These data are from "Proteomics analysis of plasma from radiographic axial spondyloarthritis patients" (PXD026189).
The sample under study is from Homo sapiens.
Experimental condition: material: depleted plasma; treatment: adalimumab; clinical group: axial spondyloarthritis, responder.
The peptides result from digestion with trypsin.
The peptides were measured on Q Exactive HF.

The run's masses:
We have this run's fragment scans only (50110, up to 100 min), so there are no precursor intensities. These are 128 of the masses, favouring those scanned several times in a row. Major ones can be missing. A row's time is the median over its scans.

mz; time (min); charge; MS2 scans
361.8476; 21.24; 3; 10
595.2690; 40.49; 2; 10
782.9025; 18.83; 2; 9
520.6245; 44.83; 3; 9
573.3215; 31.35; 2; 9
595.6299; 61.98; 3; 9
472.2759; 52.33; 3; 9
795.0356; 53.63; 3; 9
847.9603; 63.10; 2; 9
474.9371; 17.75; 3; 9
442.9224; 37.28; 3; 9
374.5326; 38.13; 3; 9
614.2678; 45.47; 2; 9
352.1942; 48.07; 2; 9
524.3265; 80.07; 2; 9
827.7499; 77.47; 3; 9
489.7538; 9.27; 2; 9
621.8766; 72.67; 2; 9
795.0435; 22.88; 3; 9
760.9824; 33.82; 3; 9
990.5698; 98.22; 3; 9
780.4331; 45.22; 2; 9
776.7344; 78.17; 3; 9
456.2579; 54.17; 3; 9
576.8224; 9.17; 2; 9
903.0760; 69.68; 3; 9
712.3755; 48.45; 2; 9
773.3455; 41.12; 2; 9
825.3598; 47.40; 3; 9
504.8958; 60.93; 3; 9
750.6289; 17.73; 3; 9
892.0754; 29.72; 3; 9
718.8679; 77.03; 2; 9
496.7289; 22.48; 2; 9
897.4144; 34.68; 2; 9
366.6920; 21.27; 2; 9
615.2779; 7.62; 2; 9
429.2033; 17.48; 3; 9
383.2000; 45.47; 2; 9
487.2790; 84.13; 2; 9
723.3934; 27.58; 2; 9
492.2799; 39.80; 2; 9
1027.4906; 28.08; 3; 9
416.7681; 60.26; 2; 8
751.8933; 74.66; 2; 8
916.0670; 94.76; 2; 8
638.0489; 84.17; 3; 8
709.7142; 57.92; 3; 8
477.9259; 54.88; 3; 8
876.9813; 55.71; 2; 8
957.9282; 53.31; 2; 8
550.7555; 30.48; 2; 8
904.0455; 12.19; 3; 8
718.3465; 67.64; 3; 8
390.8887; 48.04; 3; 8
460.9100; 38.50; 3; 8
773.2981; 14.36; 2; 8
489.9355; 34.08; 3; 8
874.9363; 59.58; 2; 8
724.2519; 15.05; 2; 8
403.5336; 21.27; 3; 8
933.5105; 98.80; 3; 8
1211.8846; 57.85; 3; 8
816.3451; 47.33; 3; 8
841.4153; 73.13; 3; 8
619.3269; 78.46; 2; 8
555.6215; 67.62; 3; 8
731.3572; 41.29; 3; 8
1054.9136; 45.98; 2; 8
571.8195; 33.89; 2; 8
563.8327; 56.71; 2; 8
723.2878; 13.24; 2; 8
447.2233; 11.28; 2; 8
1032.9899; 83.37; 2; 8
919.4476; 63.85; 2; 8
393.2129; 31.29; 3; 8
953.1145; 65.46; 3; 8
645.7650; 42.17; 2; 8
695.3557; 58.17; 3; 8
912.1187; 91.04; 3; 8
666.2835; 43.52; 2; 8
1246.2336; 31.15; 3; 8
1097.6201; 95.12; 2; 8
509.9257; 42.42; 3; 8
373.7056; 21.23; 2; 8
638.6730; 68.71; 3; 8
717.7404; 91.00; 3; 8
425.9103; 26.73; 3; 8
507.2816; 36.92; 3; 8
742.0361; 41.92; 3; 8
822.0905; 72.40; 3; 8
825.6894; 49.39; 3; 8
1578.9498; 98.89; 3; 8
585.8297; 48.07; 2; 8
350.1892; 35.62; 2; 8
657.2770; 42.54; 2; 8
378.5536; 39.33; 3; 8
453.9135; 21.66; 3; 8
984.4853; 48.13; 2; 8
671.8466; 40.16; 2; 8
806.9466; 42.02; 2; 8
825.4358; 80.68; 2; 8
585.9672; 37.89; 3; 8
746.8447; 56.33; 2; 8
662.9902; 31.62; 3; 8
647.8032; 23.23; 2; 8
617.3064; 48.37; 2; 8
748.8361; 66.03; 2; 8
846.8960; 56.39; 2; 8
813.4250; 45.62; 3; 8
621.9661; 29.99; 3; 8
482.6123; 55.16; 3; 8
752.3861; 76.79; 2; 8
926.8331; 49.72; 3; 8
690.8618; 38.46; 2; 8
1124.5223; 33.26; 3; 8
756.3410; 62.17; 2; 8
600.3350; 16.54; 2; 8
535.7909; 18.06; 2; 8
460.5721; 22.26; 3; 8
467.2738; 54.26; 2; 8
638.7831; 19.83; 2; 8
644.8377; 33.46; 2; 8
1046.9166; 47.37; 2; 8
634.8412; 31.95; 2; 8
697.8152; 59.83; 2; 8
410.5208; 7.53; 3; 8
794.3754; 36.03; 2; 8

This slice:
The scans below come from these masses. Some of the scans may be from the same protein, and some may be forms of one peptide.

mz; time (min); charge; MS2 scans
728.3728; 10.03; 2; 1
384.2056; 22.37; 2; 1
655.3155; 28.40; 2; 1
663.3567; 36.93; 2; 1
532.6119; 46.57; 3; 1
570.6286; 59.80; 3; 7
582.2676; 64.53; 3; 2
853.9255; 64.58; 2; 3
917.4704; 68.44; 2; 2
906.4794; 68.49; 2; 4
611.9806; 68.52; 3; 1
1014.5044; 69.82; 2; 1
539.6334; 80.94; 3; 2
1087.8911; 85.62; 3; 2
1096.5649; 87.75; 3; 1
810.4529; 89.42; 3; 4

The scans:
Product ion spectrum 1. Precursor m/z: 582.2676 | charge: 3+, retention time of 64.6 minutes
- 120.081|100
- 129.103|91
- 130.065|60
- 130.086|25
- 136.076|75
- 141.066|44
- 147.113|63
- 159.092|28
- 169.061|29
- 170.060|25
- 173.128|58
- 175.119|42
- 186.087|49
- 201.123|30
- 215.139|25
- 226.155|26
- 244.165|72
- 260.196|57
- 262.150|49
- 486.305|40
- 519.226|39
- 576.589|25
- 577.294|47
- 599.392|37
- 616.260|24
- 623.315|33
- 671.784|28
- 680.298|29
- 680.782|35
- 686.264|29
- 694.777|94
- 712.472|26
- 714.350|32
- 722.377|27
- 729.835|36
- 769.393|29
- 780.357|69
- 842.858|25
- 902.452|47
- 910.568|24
Ion assignments: y1 +K = 147.113; y2 +P = 244.165; y11(2+) = 680.298; y12(2+) +V = 729.835; y13(2+) +T = 780.357; b2 +AN = 186.087; y1-18 = 129.103; y1-17 = 130.086; y2-18 = 226.155; y11-17(2+) = 671.784; b2-17 = 169.061; precursor-17(3+) = 576.589; Imm-F = 120.081
Proposed peptide: ANTVQEATFQMELPK plus a calcium ion in place of two protons (+37.947 Da), site not determined (90%)
From: Inter-alpha-trypsin inhibitor heavy chain H4 (ITIH4, Q14624)

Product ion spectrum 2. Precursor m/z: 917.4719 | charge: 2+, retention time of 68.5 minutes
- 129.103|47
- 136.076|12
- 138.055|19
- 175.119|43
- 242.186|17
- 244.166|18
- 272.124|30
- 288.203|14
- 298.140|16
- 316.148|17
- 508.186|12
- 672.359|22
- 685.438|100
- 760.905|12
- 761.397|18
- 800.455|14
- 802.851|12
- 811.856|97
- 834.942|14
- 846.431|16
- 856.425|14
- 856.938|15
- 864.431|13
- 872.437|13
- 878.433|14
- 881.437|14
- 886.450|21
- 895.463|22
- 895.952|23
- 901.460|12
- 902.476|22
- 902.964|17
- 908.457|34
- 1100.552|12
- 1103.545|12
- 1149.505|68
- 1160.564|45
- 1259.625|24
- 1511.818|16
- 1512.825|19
Ion assignments: nothing assigned
Proposed peptide: not identified

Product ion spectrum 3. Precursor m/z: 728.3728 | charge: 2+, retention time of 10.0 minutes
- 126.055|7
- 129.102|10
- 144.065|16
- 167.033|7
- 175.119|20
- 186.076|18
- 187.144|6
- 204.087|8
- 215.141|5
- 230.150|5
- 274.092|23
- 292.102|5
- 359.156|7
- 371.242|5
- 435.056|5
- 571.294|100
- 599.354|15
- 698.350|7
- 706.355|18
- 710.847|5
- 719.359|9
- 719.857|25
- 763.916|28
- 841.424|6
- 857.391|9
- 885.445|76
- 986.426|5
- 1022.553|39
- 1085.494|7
Ion assignments: y1 +R = 175.119; y5 = 571.294; y8 +GND = 857.391; y9 +Q[Deamidated] = 986.426; y10 +V = 1085.494; b2 +TL = 215.141; b3 +R = 371.242; b5 +VQ[Deamidated] = 599.354; b8 +GND = 885.445; a2 = 187.144; precursor-18(2+) = 719.359; precursor-17(2+) = 719.857
Proposed peptide: TLRVQ[Deamidated]GNDHSATR (99%)
From: Inter-alpha-trypsin inhibitor heavy chain H4 (ITIH4, Q14624)

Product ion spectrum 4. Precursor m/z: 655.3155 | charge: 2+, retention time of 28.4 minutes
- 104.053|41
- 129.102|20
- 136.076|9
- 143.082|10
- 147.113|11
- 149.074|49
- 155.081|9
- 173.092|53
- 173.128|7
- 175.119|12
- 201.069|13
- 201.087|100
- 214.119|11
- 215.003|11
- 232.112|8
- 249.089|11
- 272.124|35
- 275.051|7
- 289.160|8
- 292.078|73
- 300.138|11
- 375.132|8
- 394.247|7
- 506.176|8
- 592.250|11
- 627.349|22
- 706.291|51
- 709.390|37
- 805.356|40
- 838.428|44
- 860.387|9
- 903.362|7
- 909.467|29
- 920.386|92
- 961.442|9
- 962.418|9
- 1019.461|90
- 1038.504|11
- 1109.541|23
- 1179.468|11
Ion assignments: y1 +K = 147.113; y7 = 709.390; y8 +Q[Deamidated] = 838.428; y9 +A = 909.467; y10 +Q[Deamidated] = 1038.504; y11 +A = 1109.541; b2 +AE = 201.087; b3 +A = 272.124; y1-18 = 129.102; a2 = 173.092; Imm-Y = 136.076
Proposed peptide: AEAQ[Deamidated]AQ[Deamidated]YSAAVAK (99%)
From: Inter-alpha-trypsin inhibitor heavy chain H4 (ITIH4, Q14624)

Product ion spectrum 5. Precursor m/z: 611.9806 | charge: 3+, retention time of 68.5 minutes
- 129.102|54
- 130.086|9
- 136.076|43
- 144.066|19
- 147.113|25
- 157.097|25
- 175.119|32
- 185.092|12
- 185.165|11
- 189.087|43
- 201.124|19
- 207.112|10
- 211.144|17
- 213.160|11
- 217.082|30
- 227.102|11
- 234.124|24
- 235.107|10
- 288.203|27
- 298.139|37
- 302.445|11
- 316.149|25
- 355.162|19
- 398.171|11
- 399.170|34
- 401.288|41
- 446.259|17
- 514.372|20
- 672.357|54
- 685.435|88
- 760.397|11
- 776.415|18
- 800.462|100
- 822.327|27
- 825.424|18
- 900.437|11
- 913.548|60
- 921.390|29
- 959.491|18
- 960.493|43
Ion assignments: y1 +R = 175.119; y2 +I = 288.203; y3 +I = 401.288; y4 +L = 514.372; y6 +GN = 685.435; y7 +D = 800.462; y8 +L = 913.548; y14(2+) = 825.424; b2 +SP = 185.092; b7 = 822.327; b8 +V = 921.390; a2 = 157.097; internal VL-28 = 185.165; internal TV = 201.124; internal VL = 213.160
Proposed peptide: SPEQQETVLDGNLIIR plus a sodium ion in place of a proton (+21.982 Da), site not determined (90%)
From: Inter-alpha-trypsin inhibitor heavy chain H4 (ITIH4, Q14624)

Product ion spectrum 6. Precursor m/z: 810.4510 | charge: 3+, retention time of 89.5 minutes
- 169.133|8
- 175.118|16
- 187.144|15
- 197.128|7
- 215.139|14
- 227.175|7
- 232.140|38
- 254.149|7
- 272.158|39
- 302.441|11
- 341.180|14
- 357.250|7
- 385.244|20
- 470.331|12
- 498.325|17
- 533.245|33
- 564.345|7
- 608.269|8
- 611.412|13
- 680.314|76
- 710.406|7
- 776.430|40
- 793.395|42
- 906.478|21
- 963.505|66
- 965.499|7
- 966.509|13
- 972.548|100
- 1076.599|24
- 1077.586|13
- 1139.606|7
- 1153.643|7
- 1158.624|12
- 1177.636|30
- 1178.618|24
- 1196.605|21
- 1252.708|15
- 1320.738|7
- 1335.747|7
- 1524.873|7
Ion assignments: y1 +R = 175.118; y2 +G = 232.140; y4 +WD = 533.245; y5 +F = 680.314; y6 +L = 793.395; y7 +L = 906.478; y8 +G = 963.505; y9 +I = 1076.599; y10 +T = 1177.636; y17(2+) = 966.509; b3 +TGL = 272.158; b4 +L = 385.244; b5 +L = 498.325; b6 +L = 611.412; b11 = 1153.643; b12 +V = 1252.708; b3-18 = 254.149; b13-18 = 1335.747; a4 = 357.250; a5 = 470.331; internal TI-28 = 187.144; internal TI-18 = 197.128; internal TI = 215.139; internal LL = 227.175; internal PDK = 341.180
Proposed peptide: TGLLLLSDPDKVTIGLLFWDGR (98%)
From: Inter-alpha-trypsin inhibitor heavy chain H4 (ITIH4, Q14624)

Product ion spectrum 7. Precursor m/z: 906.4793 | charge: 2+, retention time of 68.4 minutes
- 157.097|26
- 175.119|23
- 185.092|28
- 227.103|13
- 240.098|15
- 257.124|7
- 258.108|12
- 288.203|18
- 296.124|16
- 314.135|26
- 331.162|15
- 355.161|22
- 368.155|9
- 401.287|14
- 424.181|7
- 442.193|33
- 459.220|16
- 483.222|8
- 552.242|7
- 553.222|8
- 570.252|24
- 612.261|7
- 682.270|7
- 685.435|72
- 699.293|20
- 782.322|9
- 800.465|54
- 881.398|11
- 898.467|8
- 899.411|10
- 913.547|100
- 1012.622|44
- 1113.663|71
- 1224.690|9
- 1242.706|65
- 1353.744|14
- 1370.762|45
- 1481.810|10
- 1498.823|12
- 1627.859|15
Relative to scan 5, the neutral mass is about 21.98 Da lighter. The peaks in common include that scan's b2, y1, y2, y3, y6, y7 and y8. Moved by the same mass: that scan's b8 to 899.411.
Ion assignments: y1 +R = 175.119; y2 +I = 288.203; y3 +I = 401.287; y6 +GNL = 685.435; y7 +D = 800.465; y8 +L = 913.547; y9 +V = 1012.622; y10 +T = 1113.663; y11 +E = 1242.706; y12 +Q = 1370.762; y13 +Q = 1498.823; y14 +E = 1627.859; b2 +SP = 185.092; b3 +E = 314.135; b4 +Q = 442.193; b5 +Q = 570.252; b6 +E = 699.293; b8 +TV = 899.411; y11-18 = 1224.690; y12-17 = 1353.744; b3-18 = 296.124; b4-18 = 424.181; b5-18 = 552.242; b5-17 = 553.222; b6-17 = 682.270; b8-18 = 881.398; a2 = 157.097; internal PE = 227.103; internal EQ-18 = 240.098; internal QQ = 257.124; internal EQ = 258.108; internal PEQ = 355.161; internal PEQQ = 483.222; internal PEQQE = 612.261
Proposed peptide: SPEQQETVLDGNLIIR (99%)
From: Inter-alpha-trypsin inhibitor heavy chain H4 (ITIH4, Q14624)

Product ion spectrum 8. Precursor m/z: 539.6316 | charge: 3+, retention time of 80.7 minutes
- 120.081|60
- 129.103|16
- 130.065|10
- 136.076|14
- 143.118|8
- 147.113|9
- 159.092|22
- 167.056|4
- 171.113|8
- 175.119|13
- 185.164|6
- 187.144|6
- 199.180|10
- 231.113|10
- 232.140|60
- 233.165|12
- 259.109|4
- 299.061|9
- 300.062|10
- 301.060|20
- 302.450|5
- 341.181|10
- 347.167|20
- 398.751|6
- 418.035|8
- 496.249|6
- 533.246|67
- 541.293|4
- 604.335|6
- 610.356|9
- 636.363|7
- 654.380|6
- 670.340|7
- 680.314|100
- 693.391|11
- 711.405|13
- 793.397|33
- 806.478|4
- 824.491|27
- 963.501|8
Against scan 6, the neutral mass is about 812.46 Da lighter. Recurring here: that scan's y1, y2, y4, y5, y6 and y8. Moved by the same mass: that scan's b11 to 341.181 (b3 here).
Ion assignments: y1 +R = 175.119; y2 +G = 232.140; y3 +D = 347.167; y4 +W = 533.246; y5 +F = 680.314; y6 +L = 793.397; y8 +GL = 963.501; b3 +PDK = 341.181; b5 +VT = 541.293; b6 +I = 654.380; b7 +G = 711.405; b8 +L = 824.491; b7-18 = 693.391; b8-18 = 806.478; internal IG-28 = 143.118; internal IG = 171.113; Imm-F = 120.081; Imm-W = 159.092
Proposed peptide: PDKVTIGLLFWDGR (99%)
From: Inter-alpha-trypsin inhibitor heavy chain H4 (ITIH4, Q14624)

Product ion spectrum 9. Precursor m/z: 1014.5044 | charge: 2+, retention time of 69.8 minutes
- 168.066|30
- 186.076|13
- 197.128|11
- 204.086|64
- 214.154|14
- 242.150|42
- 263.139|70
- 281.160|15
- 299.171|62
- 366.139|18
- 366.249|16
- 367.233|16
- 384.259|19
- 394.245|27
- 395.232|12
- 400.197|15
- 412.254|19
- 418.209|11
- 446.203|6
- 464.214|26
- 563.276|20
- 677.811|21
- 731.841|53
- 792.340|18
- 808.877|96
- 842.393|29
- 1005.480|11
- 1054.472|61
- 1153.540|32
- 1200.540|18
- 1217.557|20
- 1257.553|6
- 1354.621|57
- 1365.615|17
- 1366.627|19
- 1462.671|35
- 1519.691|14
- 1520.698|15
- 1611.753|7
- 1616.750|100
Ion assignments: y2 +PF = 263.139; y3 +H = 400.197; y7 = 842.393; y9 +PD = 1054.472; y10 +V = 1153.540; y12 +PD = 1365.615; y13 +P = 1462.671; y13(2+) = 731.841; y14 +G = 1519.691; y15 +P = 1616.750; y15(2+) = 808.877; b2 +QL = 242.150; b3 +G = 299.171; b4 +L = 412.254; b3-18 = 281.160; b4-18 = 394.245; b4-17 = 395.232; a2 = 214.154; a4 = 384.259; internal VP = 197.128; internal PGPPD = 464.214; y12 iso1 = 1366.627; y14 iso1 = 1520.698
Proposed peptide: QLGLPGPPDVPDHAAYHPF (99%)
From: Inter-alpha-trypsin inhibitor heavy chain H4 (ITIH4, Q14624)

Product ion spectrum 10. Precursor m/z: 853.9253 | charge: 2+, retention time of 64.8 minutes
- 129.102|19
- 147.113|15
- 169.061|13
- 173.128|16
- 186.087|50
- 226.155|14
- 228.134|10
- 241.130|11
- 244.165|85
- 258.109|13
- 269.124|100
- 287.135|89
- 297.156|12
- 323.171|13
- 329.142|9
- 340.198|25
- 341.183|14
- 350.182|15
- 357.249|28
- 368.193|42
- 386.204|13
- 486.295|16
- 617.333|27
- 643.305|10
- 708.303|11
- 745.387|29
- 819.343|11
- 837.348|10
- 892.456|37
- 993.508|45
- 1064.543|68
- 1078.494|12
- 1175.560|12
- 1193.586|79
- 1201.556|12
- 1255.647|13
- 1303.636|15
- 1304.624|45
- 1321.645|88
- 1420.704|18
Against scan 1, this peptide measures about 37.94 Da lighter. The peaks in common include that scan's b2, y1 and y2.
Ion assignments: y1 +K = 147.113; y2 +P = 244.165; y3 +L = 357.249; y4 +E = 486.295; y5 +M = 617.333; y6 +Q = 745.387; y7 +F = 892.456; y8 +T = 993.508; y9 +A = 1064.543; y10 +E = 1193.586; y11 +Q = 1321.645; y12 +V = 1420.704; b2 +AN = 186.087; b3 +T = 287.135; b4 +V = 386.204; b6 +QE = 643.305; y1-18 = 129.102; y2-18 = 226.155; y11-18 = 1303.636; y11-17 = 1304.624; b2-17 = 169.061; b3-18 = 269.124; b4-18 = 368.193; internal VQ = 228.134; internal QE = 258.109
Proposed peptide: ANTVQEATFQMELPK (99%)
From: Inter-alpha-trypsin inhibitor heavy chain H4 (ITIH4, Q14624)

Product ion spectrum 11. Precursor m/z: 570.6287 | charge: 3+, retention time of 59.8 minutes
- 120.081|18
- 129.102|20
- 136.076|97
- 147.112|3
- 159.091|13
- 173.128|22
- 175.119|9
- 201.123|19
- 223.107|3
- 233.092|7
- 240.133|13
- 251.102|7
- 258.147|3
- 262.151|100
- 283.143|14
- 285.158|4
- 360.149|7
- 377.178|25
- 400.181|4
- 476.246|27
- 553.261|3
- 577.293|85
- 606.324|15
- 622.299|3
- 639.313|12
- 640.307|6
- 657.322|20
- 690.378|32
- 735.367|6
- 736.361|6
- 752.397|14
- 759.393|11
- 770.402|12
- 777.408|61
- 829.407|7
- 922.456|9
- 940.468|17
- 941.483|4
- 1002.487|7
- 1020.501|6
Ion assignments: y1 +R = 175.119; y2 +S = 262.151; y3 +D = 377.178; y4 +V = 476.246; y5 +T = 577.293; y6 +L = 690.378; y7 +S = 777.408; y8 +Y = 940.468; b2 +EK = 258.147; b6 = 657.322; b7 +I = 770.402; b9 +YS = 1020.501; y3-17 = 360.149; y7-18 = 759.393; y8-18 = 922.456; b2-18 = 240.133; b6-18 = 639.313; b7-18 = 752.397; b9-18 = 1002.487; internal SL-28 = 173.128; internal SL = 201.123; internal YS-28 = 223.107; internal YS-18 = 233.092; internal YS = 251.102; internal NGI = 285.158; internal NGID = 400.181; Imm-Y = 136.076
Proposed peptide: EKNGIDIYSLTVDSR (99%)
From: Inter-alpha-trypsin inhibitor heavy chain H4 (ITIH4, Q14624)

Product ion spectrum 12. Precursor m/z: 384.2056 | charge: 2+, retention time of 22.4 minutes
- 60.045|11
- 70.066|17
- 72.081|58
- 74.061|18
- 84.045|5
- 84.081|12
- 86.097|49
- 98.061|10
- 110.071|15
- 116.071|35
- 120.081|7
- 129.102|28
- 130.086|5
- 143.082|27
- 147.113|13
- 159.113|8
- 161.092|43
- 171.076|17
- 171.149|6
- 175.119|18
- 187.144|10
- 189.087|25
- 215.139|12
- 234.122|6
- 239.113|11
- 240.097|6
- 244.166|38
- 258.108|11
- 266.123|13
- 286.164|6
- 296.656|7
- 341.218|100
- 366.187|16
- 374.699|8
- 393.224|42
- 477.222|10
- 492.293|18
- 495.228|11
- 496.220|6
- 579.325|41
Ion assignments: y1 +R = 175.119; y3 +FA = 393.224; y4 +V = 492.293; y5 +S = 579.325; b2 +ST = 189.087; b2-18 = 171.076; b3-18 = 258.108; a1 = 60.045; a2 = 161.092; Imm-V = 72.081; Imm-T = 74.061; Imm-F = 120.081
Proposed peptide: STSVFAR (98%)
From: von Willebrand factor (VWF, P04275)

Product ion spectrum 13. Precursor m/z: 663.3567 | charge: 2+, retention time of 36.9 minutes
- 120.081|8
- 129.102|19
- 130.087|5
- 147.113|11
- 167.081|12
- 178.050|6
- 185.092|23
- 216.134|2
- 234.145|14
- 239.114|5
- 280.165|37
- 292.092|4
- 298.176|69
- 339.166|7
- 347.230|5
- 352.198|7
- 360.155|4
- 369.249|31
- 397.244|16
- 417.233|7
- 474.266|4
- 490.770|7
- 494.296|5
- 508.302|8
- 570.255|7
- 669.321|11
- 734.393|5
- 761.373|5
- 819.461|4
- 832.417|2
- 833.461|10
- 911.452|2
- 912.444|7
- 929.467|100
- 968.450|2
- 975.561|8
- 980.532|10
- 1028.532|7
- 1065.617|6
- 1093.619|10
Ion assignments: y1 +K = 147.113; y4 +NVN = 474.266; y7 +SAE = 761.373; y8 +A = 832.417; y9 +P = 929.467; y10 +V = 1028.532; b2 +PS = 185.092; b3 +L = 298.176; b4 +V = 397.244; b5 +P = 494.296; y1-18 = 129.102; y1-17 = 130.087; y9-18 = 911.452; y9-17 = 912.444; b2-18 = 167.081; b3-18 = 280.165; a4 = 369.249; internal PASAEN = 570.255
Proposed peptide: PSLVPASAENVNK (99%)
From: Inter-alpha-trypsin inhibitor heavy chain H4 (ITIH4, Q14624)

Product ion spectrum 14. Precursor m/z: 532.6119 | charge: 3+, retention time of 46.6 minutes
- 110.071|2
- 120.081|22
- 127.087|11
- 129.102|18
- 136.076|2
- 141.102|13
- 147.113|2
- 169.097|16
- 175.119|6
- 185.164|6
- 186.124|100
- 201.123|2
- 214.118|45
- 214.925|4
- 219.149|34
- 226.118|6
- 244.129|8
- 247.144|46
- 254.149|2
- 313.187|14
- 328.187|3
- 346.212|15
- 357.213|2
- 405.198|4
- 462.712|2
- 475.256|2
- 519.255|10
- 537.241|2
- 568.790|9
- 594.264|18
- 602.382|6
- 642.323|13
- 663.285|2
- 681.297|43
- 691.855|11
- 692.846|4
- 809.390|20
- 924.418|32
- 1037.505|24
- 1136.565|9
Ion assignments: y1 +R = 175.119; y5 = 537.241; y6 +G = 594.264; y7 +S = 681.297; y8 +K = 809.390; y8(2+) = 405.198; y9 +D = 924.418; y9(2+) = 462.712; y10 +I = 1037.505; y10(2+) = 519.255; y11 +V = 1136.565; y11(2+) = 568.790; y12(2+) +F = 642.323; y13(2+) +V = 691.855; b2 +NV = 214.118; b3 +V = 313.187; y7-18 = 663.285; a2 = 186.124; internal VF-28 = 219.149; internal DK = 244.129; internal VF = 247.144; internal VID = 328.187; internal VVF = 346.212; internal IDK = 357.213; internal FVID = 475.256; Imm-F = 120.081
Proposed peptide: NVVFVIDKSGSMSGR (99%)
From: Inter-alpha-trypsin inhibitor heavy chain H4 (ITIH4, Q14624)

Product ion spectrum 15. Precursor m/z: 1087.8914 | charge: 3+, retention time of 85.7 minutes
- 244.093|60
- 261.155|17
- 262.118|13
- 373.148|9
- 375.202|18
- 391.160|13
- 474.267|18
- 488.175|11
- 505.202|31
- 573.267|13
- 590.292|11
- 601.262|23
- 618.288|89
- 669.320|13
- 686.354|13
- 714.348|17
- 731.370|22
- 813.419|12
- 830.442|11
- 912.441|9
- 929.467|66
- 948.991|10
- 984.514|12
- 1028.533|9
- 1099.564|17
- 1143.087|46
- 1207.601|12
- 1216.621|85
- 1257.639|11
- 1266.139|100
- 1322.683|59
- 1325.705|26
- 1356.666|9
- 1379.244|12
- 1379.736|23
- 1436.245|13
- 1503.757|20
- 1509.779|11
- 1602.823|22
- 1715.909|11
Against scan 13, this peptide measures about 1935.95 Da heavier. The peaks in common include that scan's y4, y9 and y10.
Ion assignments: y2 +NK = 261.155; y4 +NV = 474.267; y9 = 929.467; y10 +V = 1028.533; y13 +PSL = 1325.705; y17(2+) = 948.991; y18(2+) +A = 984.514; y20(2+) +TE = 1099.564; y21(2+) +S = 1143.087; y22(2+) +F = 1216.621; y23(2+) +V = 1266.139; y24(2+) +I = 1322.683; y25(2+) +L = 1379.244; y26(2+) +N = 1436.245; y27(2+) +F = 1509.779; b2 +DQ = 244.093; b3 +F = 391.160; b4 +N = 505.202; b5 +L = 618.288; b6 +I = 731.370; b7 +V = 830.442; y9-17 = 912.441; y22-18(2+) = 1207.601; y23-17(2+) = 1257.639; b3-18 = 373.148; b4-17 = 488.175; b5-17 = 601.262; b6-17 = 714.348; b7-17 = 813.419; a5 = 590.292; internal FN = 262.118; internal FNL = 375.202; y25(2+) iso1 = 1379.736
Proposed peptide: DQFNLIVFSTEATQWRPSLVPASAENVNK (99%)
From: Inter-alpha-trypsin inhibitor heavy chain H4 (ITIH4, Q14624)

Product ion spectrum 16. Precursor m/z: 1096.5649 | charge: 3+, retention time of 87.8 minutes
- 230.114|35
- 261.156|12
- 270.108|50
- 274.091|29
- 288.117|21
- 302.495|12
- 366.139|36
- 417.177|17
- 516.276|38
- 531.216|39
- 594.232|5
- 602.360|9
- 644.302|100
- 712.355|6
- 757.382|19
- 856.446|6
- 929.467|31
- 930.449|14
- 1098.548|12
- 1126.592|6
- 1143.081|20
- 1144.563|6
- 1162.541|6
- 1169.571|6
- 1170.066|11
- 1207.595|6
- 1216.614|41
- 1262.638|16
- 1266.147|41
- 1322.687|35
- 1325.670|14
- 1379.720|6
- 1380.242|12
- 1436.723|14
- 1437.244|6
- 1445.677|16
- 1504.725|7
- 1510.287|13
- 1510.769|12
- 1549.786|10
Ion assignments: y2 +NK = 261.156; y9 = 929.467; y21(2+) = 1143.081; y22(2+) +F = 1216.614; y23(2+) +V = 1266.147; y24(2+) +I = 1322.687; b2 +[Delta:H(2)C(2)]-DQ = 270.108; b3 +F = 417.177; b4 +N = 531.216; b5 +L = 644.302; b6 +I = 757.382; b7 +V = 856.446; y22-18(2+) = 1207.595; internal TQ = 230.114; internal SAE = 288.117
Proposed peptide: [Delta:H(2)C(2)]-DQFNLIVFSTEATQWRPSLVPASAENVNK (35%)
From: Inter-alpha-trypsin inhibitor heavy chain H4 (ITIH4, Q14624), if the peptide is right

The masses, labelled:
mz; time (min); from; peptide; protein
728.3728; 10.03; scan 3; TLRVQ[Deamidated]GNDHSATR; ITIH4
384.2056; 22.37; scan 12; STSVFAR; VWF
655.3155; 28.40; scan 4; AEAQ[Deamidated]AQ[Deamidated]YSAAVAK; ITIH4
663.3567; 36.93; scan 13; PSLVPASAENVNK; ITIH4
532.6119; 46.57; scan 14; NVVFVIDKSGSMSGR; ITIH4
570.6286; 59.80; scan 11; EKNGIDIYSLTVDSR; ITIH4
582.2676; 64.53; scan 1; ANTVQEATFQMELPK with a calcium ion in place of two protons (+37.947 Da) (unlocalised); ITIH4
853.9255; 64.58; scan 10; ANTVQEATFQMELPK; ITIH4
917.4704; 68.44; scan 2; not assigned; -
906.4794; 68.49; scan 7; SPEQQETVLDGNLIIR; ITIH4
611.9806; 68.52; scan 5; SPEQQETVLDGNLIIR, carrying a sodium ion in place of a proton (+21.982 Da) at an undetermined site; ITIH4
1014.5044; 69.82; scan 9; QLGLPGPPDVPDHAAYHPF; ITIH4
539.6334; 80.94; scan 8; PDKVTIGLLFWDGR; ITIH4
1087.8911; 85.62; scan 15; DQFNLIVFSTEATQWRPSLVPASAENVNK; ITIH4
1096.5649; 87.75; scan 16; [Delta:H(2)C(2)]-DQFNLIVFSTEATQWRPSLVPASAENVNK (only a guess); ITIH4, if the peptide is right
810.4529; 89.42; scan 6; TGLLLLSDPDKVTIGLLFWDGR; ITIH4

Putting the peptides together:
- Scans 1, 3, 4, 5, 6, 7, 8, 9, 10, 11, 13, 14 and 15: 11 peptides of Inter-alpha-trypsin inhibitor heavy chain H4 (ITIH4, Q14624). These scans cover residues 29-43, 61-75, 99-111, 225-240, 274-288, 308-336, 669-687, 832-853 and 896-908 of its 930 residues. Scan 16 may belong here too.